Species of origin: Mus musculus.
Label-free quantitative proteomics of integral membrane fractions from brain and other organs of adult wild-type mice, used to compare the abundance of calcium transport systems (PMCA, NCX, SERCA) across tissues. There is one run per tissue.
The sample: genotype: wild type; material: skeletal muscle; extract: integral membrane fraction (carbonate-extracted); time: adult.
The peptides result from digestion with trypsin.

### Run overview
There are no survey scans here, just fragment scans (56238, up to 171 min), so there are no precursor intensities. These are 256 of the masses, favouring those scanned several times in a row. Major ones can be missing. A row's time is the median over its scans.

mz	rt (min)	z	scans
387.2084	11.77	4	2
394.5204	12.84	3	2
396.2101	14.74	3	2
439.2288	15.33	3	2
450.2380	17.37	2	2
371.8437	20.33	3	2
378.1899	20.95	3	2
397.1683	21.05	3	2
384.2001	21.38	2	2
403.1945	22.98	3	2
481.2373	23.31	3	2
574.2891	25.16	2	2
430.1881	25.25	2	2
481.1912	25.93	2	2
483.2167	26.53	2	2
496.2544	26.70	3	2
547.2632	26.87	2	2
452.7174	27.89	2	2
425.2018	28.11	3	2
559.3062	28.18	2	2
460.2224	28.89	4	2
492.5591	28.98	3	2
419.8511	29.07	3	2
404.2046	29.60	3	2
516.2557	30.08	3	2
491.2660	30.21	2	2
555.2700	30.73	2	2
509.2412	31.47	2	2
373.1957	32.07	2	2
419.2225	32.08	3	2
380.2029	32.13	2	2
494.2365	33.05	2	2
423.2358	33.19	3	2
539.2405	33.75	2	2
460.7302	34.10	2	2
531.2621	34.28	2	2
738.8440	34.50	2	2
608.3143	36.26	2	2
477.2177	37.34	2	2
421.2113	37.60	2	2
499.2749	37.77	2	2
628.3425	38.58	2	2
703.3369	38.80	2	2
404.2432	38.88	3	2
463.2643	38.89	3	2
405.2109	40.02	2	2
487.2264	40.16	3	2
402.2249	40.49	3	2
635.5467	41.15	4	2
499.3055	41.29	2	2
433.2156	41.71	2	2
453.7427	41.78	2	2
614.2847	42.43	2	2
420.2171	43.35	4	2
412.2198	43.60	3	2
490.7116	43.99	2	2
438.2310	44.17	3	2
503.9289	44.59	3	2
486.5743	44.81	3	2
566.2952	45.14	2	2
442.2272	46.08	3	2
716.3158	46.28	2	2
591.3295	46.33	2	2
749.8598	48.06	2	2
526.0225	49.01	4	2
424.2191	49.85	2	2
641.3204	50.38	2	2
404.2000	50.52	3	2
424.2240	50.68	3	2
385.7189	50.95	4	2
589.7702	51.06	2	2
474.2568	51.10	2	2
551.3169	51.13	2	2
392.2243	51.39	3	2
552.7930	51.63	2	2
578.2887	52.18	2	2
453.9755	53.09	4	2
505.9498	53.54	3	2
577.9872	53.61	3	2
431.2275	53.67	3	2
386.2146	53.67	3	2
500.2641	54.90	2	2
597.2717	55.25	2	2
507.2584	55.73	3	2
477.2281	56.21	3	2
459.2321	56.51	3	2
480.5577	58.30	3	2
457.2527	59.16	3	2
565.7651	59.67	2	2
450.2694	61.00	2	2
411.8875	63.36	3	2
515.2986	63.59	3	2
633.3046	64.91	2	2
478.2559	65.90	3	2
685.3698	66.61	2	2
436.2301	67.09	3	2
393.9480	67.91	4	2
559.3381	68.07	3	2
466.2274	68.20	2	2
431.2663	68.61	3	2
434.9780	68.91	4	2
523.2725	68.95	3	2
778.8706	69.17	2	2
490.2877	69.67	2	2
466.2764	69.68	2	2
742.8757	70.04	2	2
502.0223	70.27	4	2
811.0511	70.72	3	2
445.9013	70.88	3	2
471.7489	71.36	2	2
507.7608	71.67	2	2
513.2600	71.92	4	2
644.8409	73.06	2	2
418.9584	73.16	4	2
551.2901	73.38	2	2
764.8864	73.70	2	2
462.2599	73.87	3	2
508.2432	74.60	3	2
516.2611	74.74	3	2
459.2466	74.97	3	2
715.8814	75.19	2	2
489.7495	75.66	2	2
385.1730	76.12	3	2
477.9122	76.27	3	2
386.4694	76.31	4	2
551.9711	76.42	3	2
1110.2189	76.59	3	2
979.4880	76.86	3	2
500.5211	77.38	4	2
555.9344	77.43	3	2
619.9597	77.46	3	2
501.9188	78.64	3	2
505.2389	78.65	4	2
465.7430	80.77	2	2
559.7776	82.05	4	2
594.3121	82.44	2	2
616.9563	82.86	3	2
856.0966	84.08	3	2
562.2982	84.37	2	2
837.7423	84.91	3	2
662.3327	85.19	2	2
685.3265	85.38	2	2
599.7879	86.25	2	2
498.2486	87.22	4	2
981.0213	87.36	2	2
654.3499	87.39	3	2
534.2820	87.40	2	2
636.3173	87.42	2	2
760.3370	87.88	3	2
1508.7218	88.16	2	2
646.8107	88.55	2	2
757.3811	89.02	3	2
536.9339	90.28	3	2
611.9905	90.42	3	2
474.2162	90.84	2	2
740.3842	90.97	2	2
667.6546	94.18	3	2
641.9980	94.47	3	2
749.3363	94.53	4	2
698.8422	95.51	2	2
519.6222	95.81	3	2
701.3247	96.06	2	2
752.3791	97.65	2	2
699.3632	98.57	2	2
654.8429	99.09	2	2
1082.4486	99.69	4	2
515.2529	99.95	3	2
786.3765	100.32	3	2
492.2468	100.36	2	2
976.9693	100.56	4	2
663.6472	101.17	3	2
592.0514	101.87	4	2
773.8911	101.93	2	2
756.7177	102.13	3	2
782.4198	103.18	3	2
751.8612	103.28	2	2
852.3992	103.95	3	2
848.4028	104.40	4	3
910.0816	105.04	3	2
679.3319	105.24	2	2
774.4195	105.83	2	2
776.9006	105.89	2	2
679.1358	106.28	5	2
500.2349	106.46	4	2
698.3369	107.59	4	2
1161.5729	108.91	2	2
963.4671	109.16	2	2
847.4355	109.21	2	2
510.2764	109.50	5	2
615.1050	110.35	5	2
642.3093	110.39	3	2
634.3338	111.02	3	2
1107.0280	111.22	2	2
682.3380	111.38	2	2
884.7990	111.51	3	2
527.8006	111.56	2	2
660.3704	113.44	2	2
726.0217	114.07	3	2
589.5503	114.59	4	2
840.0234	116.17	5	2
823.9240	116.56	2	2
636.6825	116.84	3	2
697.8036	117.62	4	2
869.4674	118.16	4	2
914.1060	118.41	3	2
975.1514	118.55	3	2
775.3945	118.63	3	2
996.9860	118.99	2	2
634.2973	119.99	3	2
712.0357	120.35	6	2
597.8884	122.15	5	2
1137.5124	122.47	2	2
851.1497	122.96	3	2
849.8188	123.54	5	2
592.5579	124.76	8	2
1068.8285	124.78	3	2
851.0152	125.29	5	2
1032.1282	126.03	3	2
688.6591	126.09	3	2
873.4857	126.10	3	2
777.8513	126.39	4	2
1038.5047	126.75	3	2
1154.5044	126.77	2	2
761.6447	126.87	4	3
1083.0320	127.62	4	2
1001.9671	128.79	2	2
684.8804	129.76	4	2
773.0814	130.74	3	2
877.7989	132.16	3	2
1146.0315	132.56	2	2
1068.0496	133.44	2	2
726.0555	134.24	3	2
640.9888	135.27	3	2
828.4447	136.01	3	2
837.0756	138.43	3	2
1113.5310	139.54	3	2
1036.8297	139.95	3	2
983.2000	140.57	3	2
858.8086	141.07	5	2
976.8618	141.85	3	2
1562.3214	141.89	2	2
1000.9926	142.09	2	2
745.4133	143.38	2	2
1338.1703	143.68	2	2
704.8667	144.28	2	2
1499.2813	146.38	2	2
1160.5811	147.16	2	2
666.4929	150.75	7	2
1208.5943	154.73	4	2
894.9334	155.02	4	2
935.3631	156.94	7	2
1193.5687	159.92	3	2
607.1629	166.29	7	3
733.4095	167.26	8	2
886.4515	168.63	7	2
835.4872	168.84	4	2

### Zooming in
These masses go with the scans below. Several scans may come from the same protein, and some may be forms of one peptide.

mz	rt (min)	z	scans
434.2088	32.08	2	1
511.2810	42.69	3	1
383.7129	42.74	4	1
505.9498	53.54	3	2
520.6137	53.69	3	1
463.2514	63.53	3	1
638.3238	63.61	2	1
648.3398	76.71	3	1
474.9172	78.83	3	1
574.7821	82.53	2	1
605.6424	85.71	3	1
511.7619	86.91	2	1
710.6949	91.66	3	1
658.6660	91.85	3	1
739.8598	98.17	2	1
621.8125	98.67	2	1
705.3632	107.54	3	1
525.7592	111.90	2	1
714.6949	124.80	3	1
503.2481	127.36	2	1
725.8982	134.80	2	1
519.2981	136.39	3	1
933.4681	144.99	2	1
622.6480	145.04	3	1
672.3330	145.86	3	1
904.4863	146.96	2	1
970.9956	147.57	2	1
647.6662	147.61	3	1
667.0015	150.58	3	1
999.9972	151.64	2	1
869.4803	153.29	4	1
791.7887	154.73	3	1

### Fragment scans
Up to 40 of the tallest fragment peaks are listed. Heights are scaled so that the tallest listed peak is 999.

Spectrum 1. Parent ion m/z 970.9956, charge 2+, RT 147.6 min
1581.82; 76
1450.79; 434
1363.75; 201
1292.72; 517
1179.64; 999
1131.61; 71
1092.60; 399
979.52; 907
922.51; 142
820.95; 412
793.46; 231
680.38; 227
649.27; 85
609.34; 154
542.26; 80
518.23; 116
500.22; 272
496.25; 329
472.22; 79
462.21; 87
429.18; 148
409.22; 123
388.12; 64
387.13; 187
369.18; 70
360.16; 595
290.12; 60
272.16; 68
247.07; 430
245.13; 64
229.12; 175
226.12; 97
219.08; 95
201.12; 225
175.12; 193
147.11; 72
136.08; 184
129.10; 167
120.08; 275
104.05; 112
Assigned peaks: y1+ (175.12), y3+ (409.22), y4+ (496.25), y5+ (609.34), y6+ (680.38), y7+ (793.46), y8+ (922.51), y9+ (979.52), y10+ (1092.60), y11+ (1179.64), y12+ (1292.72), y13+ (1363.75), y14+ (1450.79), y15+ (1581.82), b2+ (247.07), b3+ (360.16), b6+ (649.27), a2+ (219.08), internal-LS (201.12), internal-DL (229.12), internal-SAL (272.16), internal-MSA (290.12), immonium M (104.05), immonium F (120.08)
Matches: {"MDLMSALSLGELALSFSR": 0.99}

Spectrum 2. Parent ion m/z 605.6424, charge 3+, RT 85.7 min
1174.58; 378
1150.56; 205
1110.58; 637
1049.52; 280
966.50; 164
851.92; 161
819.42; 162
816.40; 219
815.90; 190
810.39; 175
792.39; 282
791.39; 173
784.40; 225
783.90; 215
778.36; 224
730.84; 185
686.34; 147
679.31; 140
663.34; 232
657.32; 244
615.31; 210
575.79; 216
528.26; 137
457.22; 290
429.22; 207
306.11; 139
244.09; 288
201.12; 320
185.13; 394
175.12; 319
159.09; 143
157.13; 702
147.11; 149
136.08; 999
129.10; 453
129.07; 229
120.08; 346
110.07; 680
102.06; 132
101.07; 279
Assigned peaks: y1+ (175.12), y5+ (679.31), y10+ (1174.58), y14++ (815.90), b2+ (185.13), b9+ (966.50), y5-CH4SO+ (615.31), y6-CH4SO+ (686.34), y10-CH4SO+ (1110.58), y14-CH4SO++ (783.90), a2+ (157.13), internal-YGVH (457.22), immonium E (102.06), immonium H (110.07), immonium Y (136.08), y14-CH4SO++ M+1 (784.40), y14++ M+1 (816.40)
Matches: {"LAYGVHPVEVAEEVM[+15.9949]R": 0.90}

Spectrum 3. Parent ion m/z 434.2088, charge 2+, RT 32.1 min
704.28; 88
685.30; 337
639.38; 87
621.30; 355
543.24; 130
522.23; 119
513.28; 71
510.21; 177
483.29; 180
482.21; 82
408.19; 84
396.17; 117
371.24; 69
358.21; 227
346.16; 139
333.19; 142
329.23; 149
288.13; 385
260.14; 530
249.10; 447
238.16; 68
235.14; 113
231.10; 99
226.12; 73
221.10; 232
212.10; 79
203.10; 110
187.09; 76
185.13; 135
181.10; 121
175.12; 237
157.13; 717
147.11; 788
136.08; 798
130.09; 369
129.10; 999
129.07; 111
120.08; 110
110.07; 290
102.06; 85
Assigned peaks: y1+ (147.11), y3+ (358.21), b2+ (249.10), b3+ (396.17), b4+ (510.21), y1-H2O+ (129.10), y1-NH3+ (130.09), b6-NH3+ (704.28), a2+ (221.10), a4+ (482.21), immonium H (110.07), immonium F (120.08)
Matches: {"[-17.0265]-QHFNPNK": 0.99}

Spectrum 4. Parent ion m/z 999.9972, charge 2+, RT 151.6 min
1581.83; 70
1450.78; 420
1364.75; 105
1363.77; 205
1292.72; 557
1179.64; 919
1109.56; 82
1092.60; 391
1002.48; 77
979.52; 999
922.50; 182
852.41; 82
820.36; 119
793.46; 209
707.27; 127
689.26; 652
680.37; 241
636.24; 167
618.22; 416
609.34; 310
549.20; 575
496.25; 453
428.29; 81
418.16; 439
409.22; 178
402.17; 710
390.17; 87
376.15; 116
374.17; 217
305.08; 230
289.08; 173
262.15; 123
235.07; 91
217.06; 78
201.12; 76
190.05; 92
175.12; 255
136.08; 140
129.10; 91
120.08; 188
Against scan 1, this peptide measures about 58.00 Da heavier. Recurring here: scan 1's y8+, y9+, y10+, y11+, y12+, y13+, y14+ and y15+. Moved by the same mass: scan 1's b2+ to 305.08, b3+ to 418.16, b6+ to 707.27.
Assigned peaks: y1+ (175.12), y2+ (262.15), y3+ (409.22), y4+ (496.25), y5+ (609.34), y6+ (680.37), y7+ (793.46), y8+ (922.50), y9+ (979.52), y10+ (1092.60), y11+ (1179.64), y12+ (1292.72), y13+ (1363.77), y14+ (1450.78), y15+ (1581.83), b1+ (190.05), b2+ (305.08), b3+ (418.16), b4+ (549.20), b5+ (636.24), b6+ (707.27), b7+ (820.36), b5-H2O+ (618.22), b6-H2O+ (689.26), a3+ (390.17), internal-LS (201.12), immonium F (120.08)
Matches: {"[+42.0106]-M[+15.9949]DLMSALSLGELALSFSR": 0.95}

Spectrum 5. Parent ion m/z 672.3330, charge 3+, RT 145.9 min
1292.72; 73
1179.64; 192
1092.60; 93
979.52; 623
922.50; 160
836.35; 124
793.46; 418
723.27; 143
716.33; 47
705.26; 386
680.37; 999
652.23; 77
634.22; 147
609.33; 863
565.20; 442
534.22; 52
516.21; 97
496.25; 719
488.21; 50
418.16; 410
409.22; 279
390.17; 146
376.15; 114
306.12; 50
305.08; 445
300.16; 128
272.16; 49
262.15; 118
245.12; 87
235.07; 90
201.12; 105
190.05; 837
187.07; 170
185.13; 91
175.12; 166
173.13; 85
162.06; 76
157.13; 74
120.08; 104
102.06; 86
Compared with scan 4, this peptide measures about 16.00 Da heavier. Recurring here: scan 4's y5+, y6+, y7+, y8+, y9+, y10+, y11+ and y12+. Moved by the same mass: that scan's b4+ to 565.20, b5+ to 652.23, b6+ to 723.27, b7+ to 836.35.
Assigned peaks: y1+ (175.12), y2+ (262.15), y3+ (409.22), y4+ (496.25), y5+ (609.33), y6+ (680.37), y7+ (793.46), y8+ (922.50), y9+ (979.52), y10+ (1092.60), y11+ (1179.64), y12+ (1292.72), b1+ (190.05), b2+ (305.08), b3+ (418.16), b4+ (565.20), b5+ (652.23), b6+ (723.27), b7+ (836.35), y2-NH3+ (245.12), b5-H2O+ (634.22), b6-H2O+ (705.26), a1+ (162.06), a3+ (390.17), internal-AL-CO (157.13), internal-LS-CO (173.13), internal-AL (185.13), internal-GE (187.07), internal-LS (201.12), internal-M[+15.9949]S (235.07), internal-SAL (272.16), internal-LGE (300.16), internal-DLM[+15.9949] (376.15), immonium E (102.06), immonium F (120.08)
Matches: {"[+42.0106]-M[+15.9949]DLM[+15.9949]SALSLGELALSFSR": 0.99}

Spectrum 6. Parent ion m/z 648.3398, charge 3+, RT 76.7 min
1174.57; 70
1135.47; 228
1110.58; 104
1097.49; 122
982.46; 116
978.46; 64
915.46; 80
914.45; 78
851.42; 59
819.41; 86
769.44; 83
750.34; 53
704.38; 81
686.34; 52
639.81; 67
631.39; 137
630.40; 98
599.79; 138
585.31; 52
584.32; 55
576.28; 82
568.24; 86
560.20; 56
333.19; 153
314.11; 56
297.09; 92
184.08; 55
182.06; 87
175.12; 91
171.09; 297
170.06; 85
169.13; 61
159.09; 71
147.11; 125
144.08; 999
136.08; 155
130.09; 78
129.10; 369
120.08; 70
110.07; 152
Assigned peaks: y1+ (175.12), y6+ (750.34), y8+ (978.46), y10+ (1174.57), y15++ (851.42), b7+ (769.44), y6-CH4SO+ (686.34), y8-CH4SO+ (914.45), y10-CH4SO+ (1110.58), immonium H (110.07), immonium Y (136.08), y8-CH4SO+ M+1 (915.46)
Matches: {"KLAYGVHPVEVAEEVM[+15.9949]R": 0.90}

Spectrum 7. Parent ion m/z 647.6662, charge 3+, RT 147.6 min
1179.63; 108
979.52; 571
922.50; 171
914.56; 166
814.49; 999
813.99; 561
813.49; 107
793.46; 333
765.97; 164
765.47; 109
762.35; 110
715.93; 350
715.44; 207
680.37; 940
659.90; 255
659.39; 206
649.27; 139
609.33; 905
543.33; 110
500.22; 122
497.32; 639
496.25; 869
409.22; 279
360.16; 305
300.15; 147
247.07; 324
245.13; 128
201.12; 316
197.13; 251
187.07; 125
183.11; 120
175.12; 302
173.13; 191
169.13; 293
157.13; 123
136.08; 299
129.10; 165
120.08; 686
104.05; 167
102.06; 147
The same neutral mass as scan 1, in a different charge state and at about the same time. Recurring here: scan 1's y3+, y4+, y5+, y6+, y7+, y8+, y9+ and y11+.
Assigned peaks: y1+ (175.12), y3+ (409.22), y4+ (496.25), y5+ (609.33), y6+ (680.37), y7+ (793.46), y8+ (922.50), y9+ (979.52), y11+ (1179.63), b2+ (247.07), b3+ (360.16), b6+ (649.27), b7+ (762.35), y2-NH3+ (245.13), internal-LS-CO (173.13), internal-LS-H2O (183.11), internal-GE (187.07), internal-LS (201.12), internal-LGE (300.15), immonium E (102.06), immonium M (104.05), immonium F (120.08)
Matches: {"MDLMSALSLGELALSFSR": 0.99}

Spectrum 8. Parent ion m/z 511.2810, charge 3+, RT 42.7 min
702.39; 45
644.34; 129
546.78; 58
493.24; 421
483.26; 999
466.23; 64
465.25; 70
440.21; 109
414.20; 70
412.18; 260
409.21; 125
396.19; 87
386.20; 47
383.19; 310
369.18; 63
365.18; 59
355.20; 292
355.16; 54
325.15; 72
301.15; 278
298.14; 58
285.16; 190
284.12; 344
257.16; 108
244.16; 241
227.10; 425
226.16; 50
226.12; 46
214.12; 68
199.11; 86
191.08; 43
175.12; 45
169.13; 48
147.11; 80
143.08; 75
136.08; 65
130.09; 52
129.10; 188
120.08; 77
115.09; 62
Assigned peaks: y1+ (147.11), y2+ (244.16), b2++ (129.10), b9++ (546.78), y1-NH3+ (130.09), y2-H2O+ (226.16), immonium F (120.08)
Matches: {"KKQEVFM[+15.9949]ANPVPK": 0.90}

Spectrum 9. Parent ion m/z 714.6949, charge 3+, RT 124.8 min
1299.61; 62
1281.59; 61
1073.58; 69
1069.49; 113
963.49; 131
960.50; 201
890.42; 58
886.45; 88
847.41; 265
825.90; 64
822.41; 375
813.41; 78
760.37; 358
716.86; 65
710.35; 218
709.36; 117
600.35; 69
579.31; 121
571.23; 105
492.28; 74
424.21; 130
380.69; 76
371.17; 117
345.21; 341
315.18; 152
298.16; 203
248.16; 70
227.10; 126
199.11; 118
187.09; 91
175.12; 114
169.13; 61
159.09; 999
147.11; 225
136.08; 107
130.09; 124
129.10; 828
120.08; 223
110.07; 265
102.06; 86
Assigned peaks: y1+ (147.11), y2+ (248.16), y3+ (345.21), y4+ (492.28), y5+ (579.31), y6+ (710.35), y7+ (847.41), y7++ (424.21), y8+ (960.50), y9+ (1073.58), y12++ (709.36), y14++ (822.41), y15++ (886.45), b3+ (371.17), b9+ (1069.49), b12++ (716.86), b14++ (825.90), y1-H2O+ (129.10), y1-NH3+ (130.09), y14-H2O++ (813.41), b15-H2O++ (890.42), internal-PT (199.11), internal-PE (227.10), internal-WK (315.18), internal-PETNE (571.23), immonium E (102.06), immonium H (110.07), immonium F (120.08), immonium W (159.09)
Matches: {"[+27.9949]-GVWKPETNEILHMSFPTK": 0.85, "none of these": 0.15}

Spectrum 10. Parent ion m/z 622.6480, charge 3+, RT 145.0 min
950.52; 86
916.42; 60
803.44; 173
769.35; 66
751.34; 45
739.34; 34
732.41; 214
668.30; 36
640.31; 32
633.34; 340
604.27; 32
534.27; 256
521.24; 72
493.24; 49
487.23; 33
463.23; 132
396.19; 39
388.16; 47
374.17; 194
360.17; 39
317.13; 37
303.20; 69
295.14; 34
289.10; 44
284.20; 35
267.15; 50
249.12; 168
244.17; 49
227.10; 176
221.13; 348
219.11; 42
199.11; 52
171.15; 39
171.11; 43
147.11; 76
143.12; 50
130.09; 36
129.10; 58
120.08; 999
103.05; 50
Assigned peaks: y1+ (147.11), y3+ (303.20), y4+ (463.23), y5+ (534.27), y6+ (633.34), y7+ (732.41), y8+ (803.44), y9+ (950.52), b2+ (249.12), b3+ (396.19), b4+ (493.24), b6+ (769.35), b7+ (916.42), y1-H2O+ (129.10), y1-NH3+ (130.09), b6-H2O+ (751.34), a2+ (221.13), internal-AV-CO (143.12), internal-AV (171.11), internal-PE-CO (199.11), internal-FA (219.11), internal-PE (227.10), internal-FF-CO (267.15), internal-AC[+57.0215]G (289.10), internal-FF (295.14), internal-C[+57.0215]GV (317.13), internal-FPE (374.17), internal-VAC[+57.0215]G (388.16), internal-FFPE (521.24), internal-PEFFF (668.30), internal-PEFFFA (739.34), immonium F (120.08)
Matches: {"TFFPEFFFAVVAC[+57.0215]GVK": 0.99}

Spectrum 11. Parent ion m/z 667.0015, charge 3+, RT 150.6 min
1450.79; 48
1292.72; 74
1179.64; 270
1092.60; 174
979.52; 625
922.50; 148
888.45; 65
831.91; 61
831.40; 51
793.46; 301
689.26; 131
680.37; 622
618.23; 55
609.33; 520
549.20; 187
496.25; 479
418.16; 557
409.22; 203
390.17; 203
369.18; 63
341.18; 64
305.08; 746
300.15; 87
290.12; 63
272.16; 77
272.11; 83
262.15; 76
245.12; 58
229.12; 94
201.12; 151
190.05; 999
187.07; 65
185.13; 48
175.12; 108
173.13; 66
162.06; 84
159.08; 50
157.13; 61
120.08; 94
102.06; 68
The same neutral mass as scan 4, in a different charge state. Shared peaks include that scan's y6+, y7+, y8+, y9+, y10+, y11+, y12+ and y14+.
Assigned peaks: y1+ (175.12), y2+ (262.15), y3+ (409.22), y4+ (496.25), y5+ (609.33), y6+ (680.37), y7+ (793.46), y8+ (922.50), y9+ (979.52), y10+ (1092.60), y11+ (1179.64), y12+ (1292.72), y14+ (1450.79), b1+ (190.05), b2+ (305.08), b3+ (418.16), b4+ (549.20), y2-NH3+ (245.12), b5-H2O+ (618.23), b6-H2O+ (689.26), a1+ (162.06), a3+ (390.17), internal-AL-CO (157.13), internal-SA (159.08), internal-LS-CO (173.13), internal-AL (185.13), internal-GE (187.07), internal-LS (201.12), internal-DL (229.12), internal-MSA-H2O (272.11), internal-SAL (272.16), internal-MSA (290.12), internal-LGE (300.15), immonium E (102.06), immonium F (120.08)
Matches: {"[+42.0106]-M[+15.9949]DLMSALSLGELALSFSR": 0.99}

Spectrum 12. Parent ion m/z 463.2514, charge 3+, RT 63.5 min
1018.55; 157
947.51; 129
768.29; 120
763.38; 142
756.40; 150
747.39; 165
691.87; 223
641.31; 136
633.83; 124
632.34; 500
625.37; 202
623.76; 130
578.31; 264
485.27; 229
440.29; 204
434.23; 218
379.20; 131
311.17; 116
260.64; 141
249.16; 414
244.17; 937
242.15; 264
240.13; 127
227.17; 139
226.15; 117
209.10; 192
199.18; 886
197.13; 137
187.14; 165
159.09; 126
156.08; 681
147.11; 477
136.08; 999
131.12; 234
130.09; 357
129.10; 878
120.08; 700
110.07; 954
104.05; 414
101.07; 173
Assigned peaks: y1+ (147.11), y2+ (244.17), y4+ (440.29), y6+ (625.37), y7+ (756.40), b4+ (485.27), b5+ (632.34), b6+ (763.38), y1-H2O+ (129.10), y1-NH3+ (130.09), y2-H2O+ (226.15), b2-NH3+ (240.13), b2-H2O++ (120.08), internal-NPV (311.17), immonium Q (101.07), immonium M (104.05)
Matches: {"KQEVFMANPVPK": 0.99}

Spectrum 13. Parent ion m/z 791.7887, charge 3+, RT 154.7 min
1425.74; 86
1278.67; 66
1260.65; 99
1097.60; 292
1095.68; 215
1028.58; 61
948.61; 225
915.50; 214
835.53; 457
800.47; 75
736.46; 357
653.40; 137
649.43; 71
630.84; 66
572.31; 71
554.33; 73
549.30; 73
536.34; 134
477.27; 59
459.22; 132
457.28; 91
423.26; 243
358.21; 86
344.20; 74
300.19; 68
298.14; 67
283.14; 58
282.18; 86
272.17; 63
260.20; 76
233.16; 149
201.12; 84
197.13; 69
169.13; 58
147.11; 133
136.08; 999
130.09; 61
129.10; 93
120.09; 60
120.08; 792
Assigned peaks: y1+ (147.11), y2+ (260.20), y3+ (423.26), y4+ (536.34), y5+ (649.43), y6+ (736.46), y7+ (835.53), y8+ (948.61), y9+ (1095.68), b2+ (197.13), b4+ (457.28), b5+ (554.33), b6+ (653.40), b7+ (800.47), b8+ (915.50), b9+ (1028.58), b11+ (1278.67), b12+ (1425.74), y1-H2O+ (129.10), y1-NH3+ (130.09), b10-H2O+ (1097.60), b11-H2O+ (1260.65), a2+ (169.13), internal-LS (201.12), internal-IVS-H2O (282.18), internal-IVS (300.19), internal-FPV (344.20), internal-PLF (358.21), internal-PVFD (459.22), internal-SIIY (477.27), internal-PVFDL (572.31), immonium F (120.08), immonium Y (136.08)
Matches: {"VPLFPVFDLSYFIVSIIYLK": 0.99}

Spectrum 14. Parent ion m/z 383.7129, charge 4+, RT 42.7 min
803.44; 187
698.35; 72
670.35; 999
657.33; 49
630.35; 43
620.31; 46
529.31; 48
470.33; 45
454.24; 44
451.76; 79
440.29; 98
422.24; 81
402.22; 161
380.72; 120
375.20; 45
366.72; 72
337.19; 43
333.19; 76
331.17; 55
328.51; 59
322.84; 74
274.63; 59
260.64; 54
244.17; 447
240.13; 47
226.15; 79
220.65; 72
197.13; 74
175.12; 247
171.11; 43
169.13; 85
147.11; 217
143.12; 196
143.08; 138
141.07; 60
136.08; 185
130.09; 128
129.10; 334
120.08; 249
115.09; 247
The same neutral mass as scan 8, at another charge and at about the same time. Recurring here: scan 8's b2++, y1+ and y2+.
Assigned peaks: y1+ (147.11), y2+ (244.17), y4+ (440.29), y4++ (220.65), b2++ (129.10), b6++ (380.72), b7++ (454.24), y1-NH3+ (130.09), y2-H2O+ (226.15), immonium F (120.08)
Matches: {"KKQEVFM[+15.9949]ANPVPK": 0.99}

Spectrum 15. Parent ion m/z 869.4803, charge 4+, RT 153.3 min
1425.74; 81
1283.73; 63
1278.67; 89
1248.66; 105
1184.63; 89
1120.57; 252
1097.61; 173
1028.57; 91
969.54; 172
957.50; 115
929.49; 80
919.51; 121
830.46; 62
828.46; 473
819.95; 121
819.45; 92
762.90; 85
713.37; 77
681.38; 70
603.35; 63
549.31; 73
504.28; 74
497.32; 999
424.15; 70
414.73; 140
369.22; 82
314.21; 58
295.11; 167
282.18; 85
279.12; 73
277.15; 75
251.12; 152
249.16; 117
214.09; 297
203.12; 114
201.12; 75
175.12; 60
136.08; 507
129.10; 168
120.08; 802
Compared with scan 13, this peptide measures about 1101.55 Da heavier. Recurring here: scan 13's b9+, b11+ and b12+. Moved by the same mass: that scan's y1+ to 1248.66 (y11+ here).
Assigned peaks: y1+ (175.12), y4+ (504.28), y5+ (603.35), y8+ (828.46), y8++ (414.73), y9+ (957.50), y10+ (1120.57), y11+ (1248.66), y12++ (681.38), y13++ (762.90), y14++ (819.45), y16++ (919.51), b9+ (1028.57), b11+ (1278.67), b12+ (1425.74), b10-H2O+ (1097.61), internal-LS (201.12), internal-IY-CO (249.16), internal-IY (277.15), internal-SII (314.21), immonium F (120.08), immonium Y (136.08), y14++ M+1 (819.95)
Matches: {"VPLFPVFDLSYFIVSIIYLKYEPGAVELSR": 0.90}

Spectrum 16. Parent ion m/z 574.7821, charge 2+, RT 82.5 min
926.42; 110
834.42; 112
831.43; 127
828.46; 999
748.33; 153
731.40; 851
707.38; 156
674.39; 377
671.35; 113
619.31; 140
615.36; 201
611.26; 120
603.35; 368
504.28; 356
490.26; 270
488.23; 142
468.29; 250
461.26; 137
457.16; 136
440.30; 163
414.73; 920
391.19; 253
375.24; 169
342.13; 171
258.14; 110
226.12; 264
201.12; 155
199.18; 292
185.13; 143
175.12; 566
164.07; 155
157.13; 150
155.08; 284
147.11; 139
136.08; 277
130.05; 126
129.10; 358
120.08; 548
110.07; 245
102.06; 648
Against scan 15, this peptide measures about 2326.34 Da lighter. Recurring here: that scan's y1+, y4+, y5+, y8+ and y8++.
Assigned peaks: y1+ (175.12), y3+ (375.24), y4+ (504.28), y5+ (603.35), y6+ (674.39), y7+ (731.40), y8+ (828.46), y8++ (414.73), a1+ (164.07), internal-PG (155.08), internal-LS (201.12), internal-PGA (226.12), immonium E (102.06), immonium Y (136.08)
Matches: {"[+27.9949]-YEPGAVELSR": 0.90}

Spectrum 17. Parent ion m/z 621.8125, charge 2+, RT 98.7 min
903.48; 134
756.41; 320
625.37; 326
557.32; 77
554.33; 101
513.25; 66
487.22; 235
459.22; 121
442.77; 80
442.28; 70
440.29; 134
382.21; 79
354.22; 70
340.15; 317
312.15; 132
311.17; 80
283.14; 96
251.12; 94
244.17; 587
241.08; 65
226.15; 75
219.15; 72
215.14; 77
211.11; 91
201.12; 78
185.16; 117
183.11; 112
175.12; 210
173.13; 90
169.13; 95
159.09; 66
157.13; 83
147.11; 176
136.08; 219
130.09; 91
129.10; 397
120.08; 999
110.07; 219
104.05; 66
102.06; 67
Compared with scan 12, this peptide measures about 145.12 Da lighter. Shared peaks include scan 12's y1+, y2+, y4+, y6+ and y7+. Shifted by that mass: scan 12's b4+ to 340.15 (b3+ here), b5+ to 487.22 (b4+ here).
Assigned peaks: y1+ (147.11), y2+ (244.17), y4+ (440.29), y5+ (554.33), y6+ (625.37), y7+ (756.41), y8+ (903.48), b2+ (241.08), b3+ (340.15), b4+ (487.22), y1-H2O+ (129.10), y1-NH3+ (130.09), y2-H2O+ (226.15), a3+ (312.15), a4+ (459.22), internal-ANP (283.14), internal-NPV (311.17), internal-ANPV (382.21), immonium E (102.06), immonium M (104.05), immonium F (120.08)
Matches: {"[-17.0265]-QEVFMANPVPK": 0.99}

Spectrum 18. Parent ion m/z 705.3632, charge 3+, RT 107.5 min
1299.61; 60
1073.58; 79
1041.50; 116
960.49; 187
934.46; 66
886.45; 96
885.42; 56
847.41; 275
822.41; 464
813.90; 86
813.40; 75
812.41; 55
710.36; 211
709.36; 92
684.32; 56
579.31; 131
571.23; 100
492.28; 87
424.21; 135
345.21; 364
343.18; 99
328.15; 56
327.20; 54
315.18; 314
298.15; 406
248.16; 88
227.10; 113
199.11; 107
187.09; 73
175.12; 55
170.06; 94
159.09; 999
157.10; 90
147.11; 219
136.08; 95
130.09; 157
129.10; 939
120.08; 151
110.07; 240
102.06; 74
Against scan 9, this peptide measures about 28.00 Da lighter. Shared peaks include scan 9's y6+, y7+, y7++, y8+, y9+, y12++, y14++ and y15++. Shifted by that mass: that scan's b3+ to 343.18, b9+ to 1041.50.
Assigned peaks: y1+ (147.11), y2+ (248.16), y3+ (345.21), y4+ (492.28), y5+ (579.31), y6+ (710.36), y7+ (847.41), y7++ (424.21), y8+ (960.49), y9+ (1073.58), y12++ (709.36), y14++ (822.41), y15++ (886.45), b2+ (157.10), b3+ (343.18), b9+ (1041.50), y1-NH3+ (130.09), y3-H2O+ (327.20), y14-H2O++ (813.40), y14-NH3++ (813.90), a2+ (129.10), a3+ (315.18), internal-PT (199.11), internal-PE (227.10), internal-PET (328.15), internal-PETNE (571.23), internal-PETNEI (684.32), immonium E (102.06), immonium H (110.07), immonium F (120.08), immonium W (159.09)
Matches: {"GVWKPETNEILHMSFPTK": 0.99}

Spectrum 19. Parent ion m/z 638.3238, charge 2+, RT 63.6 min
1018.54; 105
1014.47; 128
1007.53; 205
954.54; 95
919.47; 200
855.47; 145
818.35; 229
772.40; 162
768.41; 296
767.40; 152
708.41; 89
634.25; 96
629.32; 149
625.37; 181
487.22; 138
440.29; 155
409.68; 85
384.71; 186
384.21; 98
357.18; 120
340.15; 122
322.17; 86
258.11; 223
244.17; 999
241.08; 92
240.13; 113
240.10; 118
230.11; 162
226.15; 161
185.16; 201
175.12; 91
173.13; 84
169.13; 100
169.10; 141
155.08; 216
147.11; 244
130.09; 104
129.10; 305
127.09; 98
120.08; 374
Relative to scan 14, this peptide measures about 256.19 Da lighter. Shared peaks include that scan's y1+, y2+ and y4+.
Assigned peaks: y1+ (147.11), y2+ (244.17), y4+ (440.29), y6+ (625.37), y7+ (772.40), y8+ (919.47), y9+ (1018.54), b2+ (258.11), b3+ (357.18), y1-H2O+ (129.10), y1-NH3+ (130.09), y2-H2O+ (226.15), y7-CH4SO+ (708.41), y8-CH4SO+ (855.47), y9-CH4SO+ (954.54), b2-H2O+ (240.10), b2-NH3+ (241.08), b3-NH3+ (340.15), b4-NH3+ (487.22), b5-NH3+ (634.25), b7-H2O+ (818.35), b9-H2O+ (1014.47), a2+ (230.11), precursor-H2O++ (629.32), immonium F (120.08)
Matches: {"QEVFM[+15.9949]ANPVPK": 0.99}

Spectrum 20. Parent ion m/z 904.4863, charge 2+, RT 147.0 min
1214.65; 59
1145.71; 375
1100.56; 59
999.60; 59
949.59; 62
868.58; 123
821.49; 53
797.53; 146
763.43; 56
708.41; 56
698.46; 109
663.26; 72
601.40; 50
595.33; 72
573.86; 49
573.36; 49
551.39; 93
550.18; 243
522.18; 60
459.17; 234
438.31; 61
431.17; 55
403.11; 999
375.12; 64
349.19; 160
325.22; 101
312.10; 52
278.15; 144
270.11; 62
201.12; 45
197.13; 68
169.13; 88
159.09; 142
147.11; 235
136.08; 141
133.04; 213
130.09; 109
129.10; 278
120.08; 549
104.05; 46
Assigned peaks: y1+ (147.11), y2+ (278.15), y3+ (349.19), y5+ (595.33), y6+ (708.41), y8+ (949.59), y10+ (1145.71), y10++ (573.36), b3+ (403.11), b4+ (550.18), b5+ (663.26), b9+ (1100.56), y1-H2O+ (129.10), y1-NH3+ (130.09), a3+ (375.12), a4+ (522.18), internal-PV-CO (169.13), internal-PV (197.13), internal-PVK (325.22), internal-LPVK (438.31), internal-PVKLI (551.39), internal-PVKLIF (698.46), immonium M (104.05), immonium F (120.08), immonium C(cam) (133.04), y10++ M+1 (573.86)
Matches: {"C[+39.9949]VC[+57.0215]FLPVKLIFVAMK": 0.75, "none of these": 0.25}

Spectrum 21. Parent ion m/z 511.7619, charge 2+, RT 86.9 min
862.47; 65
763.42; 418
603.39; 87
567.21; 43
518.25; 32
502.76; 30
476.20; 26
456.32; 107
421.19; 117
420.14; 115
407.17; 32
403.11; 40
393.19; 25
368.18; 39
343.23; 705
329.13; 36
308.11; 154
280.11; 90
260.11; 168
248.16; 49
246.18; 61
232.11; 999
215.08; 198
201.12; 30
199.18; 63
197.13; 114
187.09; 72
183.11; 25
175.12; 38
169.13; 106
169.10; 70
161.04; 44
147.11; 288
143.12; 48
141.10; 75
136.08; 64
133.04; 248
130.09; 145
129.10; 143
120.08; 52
Assigned peaks: y1+ (147.11), y2+ (246.18), y3+ (343.23), y4+ (456.32), y5+ (603.39), y6+ (763.42), b2+ (260.11), b3+ (420.14), b4+ (567.21), y1-H2O+ (129.10), y1-NH3+ (130.09), a1+ (133.04), a2+ (232.11), precursor-H2O++ (502.76), internal-PV-CO (169.13), internal-PV (197.13), internal-C[+57.0215]F-CO (280.11), internal-C[+57.0215]F (308.11), internal-VC[+57.0215]F (407.17), internal-C[+57.0215]FL (421.19), internal-C[+57.0215]FLP (518.25), immonium F (120.08)
Matches: {"C[+57.0215]VC[+57.0215]FLPVK": 0.99}

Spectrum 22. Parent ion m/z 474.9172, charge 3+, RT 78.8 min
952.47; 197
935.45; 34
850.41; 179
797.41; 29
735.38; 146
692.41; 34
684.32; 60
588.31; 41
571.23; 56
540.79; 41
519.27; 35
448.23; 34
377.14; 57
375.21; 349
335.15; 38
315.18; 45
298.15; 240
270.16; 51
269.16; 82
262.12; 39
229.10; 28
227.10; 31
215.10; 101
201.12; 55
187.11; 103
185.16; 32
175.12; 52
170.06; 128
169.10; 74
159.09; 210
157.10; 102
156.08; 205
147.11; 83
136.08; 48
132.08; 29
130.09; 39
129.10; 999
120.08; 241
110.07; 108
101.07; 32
Compared with scan 18, this peptide measures about 691.34 Da lighter. Shared peaks include that scan's b2+. Shifted by that mass, divided by the ion's charge: scan 18's y7+ to 156.08 (y1+ here), y8+ to 269.16 (y2+ here), y15++ to 540.79 (y9++ here).
Assigned peaks: y1+ (156.08), y2+ (269.16), y8+ (952.47), y9++ (540.79), b2+ (157.10), y8-NH3+ (935.45), a2+ (129.10), a3+ (315.18), internal-PE (227.10), internal-PETNEI (684.32), immonium H (110.07), immonium W (159.09)
Matches: {"GVWKPETNEILH": 0.85, "none of these": 0.15}

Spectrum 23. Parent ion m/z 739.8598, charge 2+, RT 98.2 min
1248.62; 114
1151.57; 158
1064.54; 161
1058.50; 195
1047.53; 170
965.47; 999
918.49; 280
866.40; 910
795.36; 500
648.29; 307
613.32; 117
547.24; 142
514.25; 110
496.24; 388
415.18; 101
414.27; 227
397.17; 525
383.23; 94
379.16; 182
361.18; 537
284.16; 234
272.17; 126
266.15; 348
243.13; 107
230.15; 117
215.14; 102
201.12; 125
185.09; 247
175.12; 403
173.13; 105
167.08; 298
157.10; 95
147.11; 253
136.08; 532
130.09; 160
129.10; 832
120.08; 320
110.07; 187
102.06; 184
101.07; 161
Assigned peaks: y1+ (175.12), y3+ (361.18), y5+ (547.24), y6+ (648.29), y7+ (795.36), y8+ (866.40), y9+ (965.47), y10+ (1064.54), y11+ (1151.57), y12+ (1248.62), b4+ (415.18), b5+ (514.25), b6+ (613.32), b4-H2O+ (397.17), b5-H2O+ (496.24), a1+ (102.06), internal-PS-CO (157.10), internal-PS-H2O (167.08), internal-PS (185.09), internal-PSV-H2O (266.15), internal-PSV (284.16), internal-PSVV (383.23), immonium F (120.08)
Matches: {"[+27.9949]-TTPSVVAFTADGER": 0.80, "none of these": 0.20}

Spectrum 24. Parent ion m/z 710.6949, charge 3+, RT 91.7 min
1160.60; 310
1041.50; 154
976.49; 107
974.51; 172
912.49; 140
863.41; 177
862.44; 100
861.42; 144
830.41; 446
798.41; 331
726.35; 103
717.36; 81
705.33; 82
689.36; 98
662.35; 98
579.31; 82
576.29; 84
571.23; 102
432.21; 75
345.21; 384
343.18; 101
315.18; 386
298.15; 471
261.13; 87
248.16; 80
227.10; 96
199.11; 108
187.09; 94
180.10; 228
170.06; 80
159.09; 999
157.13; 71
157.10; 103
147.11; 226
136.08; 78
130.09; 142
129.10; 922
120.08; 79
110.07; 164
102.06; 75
Relative to scan 18, this peptide measures about 16.00 Da heavier. Shared peaks include that scan's b2+, b3+, b9+, y1+, y2+, y3+ and y5+. Moved by the same mass, divided by the ion's charge: scan 18's y6+ to 726.35, y7+ to 863.41, y7++ to 432.21, y8+ to 976.49, y12++ to 717.36.
Assigned peaks: y1+ (147.11), y2+ (248.16), y3+ (345.21), y5+ (579.31), y6+ (726.35), y7+ (863.41), y7++ (432.21), y8+ (976.49), y12++ (717.36), y14++ (830.41), b2+ (157.10), b3+ (343.18), b7+ (798.41), b9+ (1041.50), y1-NH3+ (130.09), y6-CH4SO+ (662.35), a2+ (129.10), a3+ (315.18), precursor-CH4SO+++ (689.36), internal-PT (199.11), internal-PE (227.10), internal-PETNE (571.23), immonium E (102.06), immonium H (110.07), immonium F (120.08), immonium W (159.09)
Matches: {"GVWKPETNEILHM[+15.9949]SFPTK": 0.99}

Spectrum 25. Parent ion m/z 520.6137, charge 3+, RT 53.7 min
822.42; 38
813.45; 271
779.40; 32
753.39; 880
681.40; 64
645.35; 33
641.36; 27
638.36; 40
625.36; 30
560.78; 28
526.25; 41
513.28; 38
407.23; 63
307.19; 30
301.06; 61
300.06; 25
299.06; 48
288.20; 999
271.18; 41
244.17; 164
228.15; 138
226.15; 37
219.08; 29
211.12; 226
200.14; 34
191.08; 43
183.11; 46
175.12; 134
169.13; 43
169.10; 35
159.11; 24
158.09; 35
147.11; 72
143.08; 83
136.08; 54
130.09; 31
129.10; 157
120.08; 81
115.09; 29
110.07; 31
Assigned peaks: y1+ (147.11), y2+ (244.17), y6+ (625.36), b5+ (641.36), b9++ (560.78), y1-NH3+ (130.09), y2-H2O+ (226.15), a1+ (129.10), immonium F (120.08)
Matches: {"K[+27.9949]KQEVFM[+15.9949]ANPVPK": 0.25, "[+27.9949]-KKQEVFM[+15.9949]ANPVPK": 0.10, "none of these": 0.65}

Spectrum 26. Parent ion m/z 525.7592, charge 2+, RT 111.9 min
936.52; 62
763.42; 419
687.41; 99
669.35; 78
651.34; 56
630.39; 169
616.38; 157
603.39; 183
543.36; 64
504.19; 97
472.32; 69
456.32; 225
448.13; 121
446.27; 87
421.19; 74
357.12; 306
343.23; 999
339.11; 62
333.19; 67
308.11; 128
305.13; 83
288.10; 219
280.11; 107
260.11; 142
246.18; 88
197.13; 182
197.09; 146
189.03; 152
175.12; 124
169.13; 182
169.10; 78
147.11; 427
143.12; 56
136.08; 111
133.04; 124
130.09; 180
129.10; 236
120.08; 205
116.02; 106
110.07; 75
Against scan 21, the neutral mass is about 27.99 Da heavier. Recurring here: that scan's y1+, y2+, y3+, y4+, y5+ and y6+. Moved by the same mass: scan 21's b2+ to 288.10, b3+ to 448.13.
Assigned peaks: y1+ (147.11), y2+ (246.18), y3+ (343.23), y4+ (456.32), y5+ (603.39), y6+ (763.42), b1+ (189.03), b2+ (288.10), b3+ (448.13), y1-H2O+ (129.10), y1-NH3+ (130.09), a2+ (260.11), internal-PV-CO (169.13), internal-PV (197.13), internal-C[+57.0215]F-CO (280.11), internal-C[+57.0215]F (308.11), internal-C[+57.0215]FL (421.19), immonium F (120.08), immonium C(cam) (133.04)
Matches: {"[+27.9949]-C[+57.0215]VC[+57.0215]FLPVK": 0.90}

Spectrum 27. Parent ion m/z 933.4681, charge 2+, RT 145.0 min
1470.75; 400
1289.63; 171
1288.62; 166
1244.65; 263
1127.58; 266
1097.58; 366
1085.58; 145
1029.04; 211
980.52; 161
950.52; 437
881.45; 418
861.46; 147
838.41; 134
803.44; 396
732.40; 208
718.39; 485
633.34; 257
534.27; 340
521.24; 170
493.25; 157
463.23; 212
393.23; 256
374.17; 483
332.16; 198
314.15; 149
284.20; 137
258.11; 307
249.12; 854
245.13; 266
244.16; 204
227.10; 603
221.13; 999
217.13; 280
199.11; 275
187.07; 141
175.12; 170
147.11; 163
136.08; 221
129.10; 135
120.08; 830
The same neutral mass as scan 10, at another charge and at about the same time. The peaks in common include that scan's b4+, y1+, y4+, y5+, y6+, y7+, y8+ and y9+.
Assigned peaks: y1+ (147.11), y4+ (463.23), y5+ (534.27), y6+ (633.34), y7+ (732.40), y8+ (803.44), y9+ (950.52), y10+ (1097.58), y11+ (1244.65), y13+ (1470.75), b2+ (249.12), b4+ (493.25), y1-H2O+ (129.10), a2+ (221.13), internal-PE-CO (199.11), internal-FP-CO (217.13), internal-PE (227.10), internal-FP (245.13), internal-FPE (374.17), internal-FFPE (521.24), immonium F (120.08)
Matches: {"TFFPEFFFAVVAC[+57.0215]GVK": 0.99}
Probable co-eluting peptide: YFAGNLASGGAAGATSLC[+57.0215]FVYPLDFAR (3+, m/z 932.79): y1+ (175.12), y3+ (393.23), y6+ (718.39), y7+ (881.45), y8+ (980.52)

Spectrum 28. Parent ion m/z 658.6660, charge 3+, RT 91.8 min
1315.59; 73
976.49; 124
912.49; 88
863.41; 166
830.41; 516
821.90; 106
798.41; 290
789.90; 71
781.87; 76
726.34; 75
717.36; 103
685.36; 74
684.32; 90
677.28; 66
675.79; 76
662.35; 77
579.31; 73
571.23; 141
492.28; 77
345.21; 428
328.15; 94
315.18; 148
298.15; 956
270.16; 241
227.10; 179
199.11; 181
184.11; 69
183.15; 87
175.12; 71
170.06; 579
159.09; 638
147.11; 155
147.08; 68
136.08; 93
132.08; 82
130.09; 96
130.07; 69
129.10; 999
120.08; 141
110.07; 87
Compared with scan 24, this peptide measures about 156.09 Da lighter. Recurring here: that scan's y1+, y3+, y5+, y6+, y7+, y8+, y12++ and y14++.
Assigned peaks: y1+ (147.11), y3+ (345.21), y4+ (492.28), y5+ (579.31), y6+ (726.34), y7+ (863.41), y8+ (976.49), y12++ (717.36), y13++ (781.87), y14++ (830.41), b2+ (315.18), y1-H2O+ (129.10), y1-NH3+ (130.09), y6-CH4SO+ (662.35), y8-CH4SO+ (912.49), y12-CH4SO++ (685.36), y14-CH4SO++ (798.41), y14-NH3++ (821.90), b2-NH3+ (298.15), internal-PT (199.11), internal-PE (227.10), internal-PET (328.15), internal-PETNE (571.23), internal-PETNEI (684.32), immonium H (110.07), immonium F (120.08), immonium W (159.09)
Matches: {"WKPETNEILHM[+15.9949]SFPTK": 0.99}

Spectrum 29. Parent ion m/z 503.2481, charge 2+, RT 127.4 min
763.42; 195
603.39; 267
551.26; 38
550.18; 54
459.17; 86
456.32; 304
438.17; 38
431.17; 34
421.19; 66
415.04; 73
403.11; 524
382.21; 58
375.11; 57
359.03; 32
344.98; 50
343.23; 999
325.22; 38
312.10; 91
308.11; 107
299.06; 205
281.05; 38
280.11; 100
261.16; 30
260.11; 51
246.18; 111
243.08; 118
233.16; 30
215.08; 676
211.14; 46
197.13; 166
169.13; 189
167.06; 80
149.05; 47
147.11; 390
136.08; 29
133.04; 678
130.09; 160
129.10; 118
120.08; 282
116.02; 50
Relative to scan 21, this peptide measures about 17.03 Da lighter. The peaks in common include that scan's y1+, y2+, y3+, y4+, y5+ and y6+. Shifted by that mass: scan 21's b2+ to 243.08, b3+ to 403.11, b4+ to 550.18.
Assigned peaks: y1+ (147.11), y2+ (246.18), y3+ (343.23), y4+ (456.32), y5+ (603.39), y6+ (763.42), y6++ (382.21), b2+ (243.08), b3+ (403.11), b4+ (550.18), y1-H2O+ (129.10), y1-NH3+ (130.09), y3-H2O+ (325.22), a1+ (116.02), a2+ (215.08), a3+ (375.11), internal-PV-CO (169.13), internal-PV (197.13), internal-LP (211.14), internal-FL-CO (233.16), internal-VC[+57.0215] (260.11), internal-FL (261.16), internal-C[+57.0215]F-CO (280.11), internal-C[+57.0215]F (308.11), internal-C[+57.0215]FL (421.19), immonium F (120.08), immonium C(cam) (133.04)
Matches: {"C[+39.9949]VC[+57.0215]FLPVK": 0.75, "none of these": 0.25}

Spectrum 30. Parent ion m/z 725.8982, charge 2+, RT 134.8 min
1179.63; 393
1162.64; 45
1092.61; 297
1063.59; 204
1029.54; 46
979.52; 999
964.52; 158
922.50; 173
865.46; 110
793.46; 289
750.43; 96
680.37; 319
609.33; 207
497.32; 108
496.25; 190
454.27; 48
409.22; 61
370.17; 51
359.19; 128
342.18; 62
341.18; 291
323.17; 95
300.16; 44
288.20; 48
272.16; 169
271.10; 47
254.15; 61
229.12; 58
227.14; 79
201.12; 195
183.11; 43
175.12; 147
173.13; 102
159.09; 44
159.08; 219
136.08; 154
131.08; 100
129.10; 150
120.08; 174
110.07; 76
Against scan 1, this peptide measures about 490.19 Da lighter. Recurring here: scan 1's y4+, y5+, y6+, y7+, y8+, y9+, y10+ and y11+. Moved by the same mass: that scan's b6+ to 159.08 (b2+ here).
Assigned peaks: y1+ (175.12), y3+ (409.22), y4+ (496.25), y5+ (609.33), y6+ (680.37), y7+ (793.46), y8+ (922.50), y9+ (979.52), y10+ (1092.61), y11+ (1179.63), b2+ (159.08), b3+ (272.16), b4+ (359.19), b3-H2O+ (254.15), b4-H2O+ (341.18), b5-H2O+ (454.27), a2+ (131.08), internal-LS-CO (173.13), internal-LS-H2O (183.11), internal-LS (201.12), internal-LGE (300.16), immonium F (120.08)
Matches: {"SALSLGELALSFSR": 0.99}

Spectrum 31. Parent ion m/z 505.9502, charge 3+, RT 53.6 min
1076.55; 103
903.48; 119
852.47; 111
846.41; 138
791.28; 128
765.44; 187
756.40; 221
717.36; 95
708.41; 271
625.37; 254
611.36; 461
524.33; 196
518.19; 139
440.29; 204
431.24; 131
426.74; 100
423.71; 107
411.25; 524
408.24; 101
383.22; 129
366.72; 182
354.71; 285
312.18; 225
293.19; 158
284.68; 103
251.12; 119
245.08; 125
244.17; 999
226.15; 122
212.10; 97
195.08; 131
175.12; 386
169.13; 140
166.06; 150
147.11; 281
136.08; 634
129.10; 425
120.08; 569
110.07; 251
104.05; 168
Relative to scan 8, this peptide measures about 15.99 Da lighter. Recurring here: that scan's b2++, y1+ and y2+.
Assigned peaks: y1+ (147.11), y2+ (244.17), y4+ (440.29), y6+ (625.37), y7+ (756.40), y8+ (903.48), b2++ (129.10), b9+ (1076.55), y2-H2O+ (226.15), immonium M (104.05), immonium F (120.08)
Matches: {"KKQEVFMANPVPK": 0.99}

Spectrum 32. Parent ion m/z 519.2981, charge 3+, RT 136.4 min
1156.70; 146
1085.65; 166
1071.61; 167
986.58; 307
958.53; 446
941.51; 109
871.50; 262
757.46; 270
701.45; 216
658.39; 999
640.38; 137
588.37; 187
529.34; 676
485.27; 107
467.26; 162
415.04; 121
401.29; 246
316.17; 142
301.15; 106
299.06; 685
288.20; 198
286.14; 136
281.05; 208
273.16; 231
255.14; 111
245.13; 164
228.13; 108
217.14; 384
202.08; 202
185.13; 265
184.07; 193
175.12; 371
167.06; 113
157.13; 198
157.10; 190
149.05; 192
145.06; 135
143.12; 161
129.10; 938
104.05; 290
Assigned peaks: y1+ (175.12), y2+ (288.20), y3+ (401.29), y4+ (529.34), y5+ (658.39), y6+ (757.46), y7+ (871.50), y8+ (958.53), y9+ (1071.61), b2+ (145.06), b3+ (202.08), b4+ (301.15), b6+ (485.27), y5-H2O+ (640.38), y8-NH3+ (941.51), b3-H2O+ (184.07), b6-H2O+ (467.26), a4+ (273.16), internal-GV-CO (129.10), internal-GV (157.10), internal-AL-CO (157.13), internal-AL (185.13), internal-GVA (228.13)
Matches: {"GSGVALLSNVEQLLR": 0.99}

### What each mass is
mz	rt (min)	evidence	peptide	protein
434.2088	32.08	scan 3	[-17.0265]-QHFNPNK	Cyp20a1
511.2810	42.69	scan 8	KKQEVFM[+15.9949]ANPVPK	Dhrs7c
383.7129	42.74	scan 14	KKQEVFM[+15.9949]ANPVPK	Dhrs7c
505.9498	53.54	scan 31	KKQEVFMANPVPK	Dhrs7c
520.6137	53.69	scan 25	K[+27.9949]KQEVFM[+15.9949]ANPVPK (only a guess)	Dhrs7c, if the peptide is right
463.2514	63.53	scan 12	KQEVFMANPVPK	Dhrs7c
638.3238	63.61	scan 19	QEVFM[+15.9949]ANPVPK	Dhrs7c
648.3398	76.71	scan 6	KLAYGVHPVEVAEEVM[+15.9949]R	Dhrs7c
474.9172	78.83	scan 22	GVWKPETNEILH	Tmem38a
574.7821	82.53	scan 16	[+27.9949]-YEPGAVELSR	Tmem38a
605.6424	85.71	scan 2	LAYGVHPVEVAEEVM[+15.9949]R	Dhrs7c
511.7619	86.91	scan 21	C[+57.0215]VC[+57.0215]FLPVK	Tmem38a
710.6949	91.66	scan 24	GVWKPETNEILHM[+15.9949]SFPTK	Tmem38a
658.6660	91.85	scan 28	WKPETNEILHM[+15.9949]SFPTK	Tmem38a
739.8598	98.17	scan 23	[+27.9949]-TTPSVVAFTADGER (uncertain)	Hspa9, if the peptide is right
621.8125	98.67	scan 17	[-17.0265]-QEVFMANPVPK	Dhrs7c
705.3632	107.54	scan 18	GVWKPETNEILHMSFPTK	Tmem38a
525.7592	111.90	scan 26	[+27.9949]-C[+57.0215]VC[+57.0215]FLPVK	Tmem38a
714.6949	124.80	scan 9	[+27.9949]-GVWKPETNEILHMSFPTK	Tmem38a
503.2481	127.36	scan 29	C[+39.9949]VC[+57.0215]FLPVK (uncertain)	Tmem38a, if the peptide is right
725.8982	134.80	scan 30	SALSLGELALSFSR	Tmem38a
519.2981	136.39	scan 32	GSGVALLSNVEQLLR	Tmem38a
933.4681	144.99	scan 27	TFFPEFFFAVVAC[+57.0215]GVK	Dhrs7c
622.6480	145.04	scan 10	TFFPEFFFAVVAC[+57.0215]GVK	Dhrs7c
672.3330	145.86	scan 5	[+42.0106]-M[+15.9949]DLM[+15.9949]SALSLGELALSFSR	Tmem38a
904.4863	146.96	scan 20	C[+39.9949]VC[+57.0215]FLPVKLIFVAMK (uncertain)	Tmem38a, if the peptide is right
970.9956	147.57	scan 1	MDLMSALSLGELALSFSR	Tmem38a
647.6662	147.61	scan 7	MDLMSALSLGELALSFSR	Tmem38a
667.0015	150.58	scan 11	[+42.0106]-M[+15.9949]DLMSALSLGELALSFSR	Tmem38a
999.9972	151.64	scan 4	[+42.0106]-M[+15.9949]DLMSALSLGELALSFSR	Tmem38a
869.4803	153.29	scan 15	VPLFPVFDLSYFIVSIIYLKYEPGAVELSR	Tmem38a
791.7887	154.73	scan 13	VPLFPVFDLSYFIVSIIYLK	Tmem38a

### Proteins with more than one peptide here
- Scans 1, 4, 5, 7, 9, 11, 13, 15, 16, 18, 21, 22, 24, 26, 28, 30 and 32: 10 peptides of Trimeric intracellular cation channel type A (Tmem38a, Q3TMP8). These scans cover residues 1-48, 108-115 and 156-188 of its 298 residues. Scans 20 and 29 may belong here too.
- Scans 2, 6, 8, 10, 12, 14, 17, 19, 27 and 31: 6 peptides of Dehydrogenase/reductase SDR family member 7C (Dhrs7c, Q8CHS7). These scans cover residues 247-263, 268-280 and 287-302 of its 311 residues. Scan 25 may belong here too.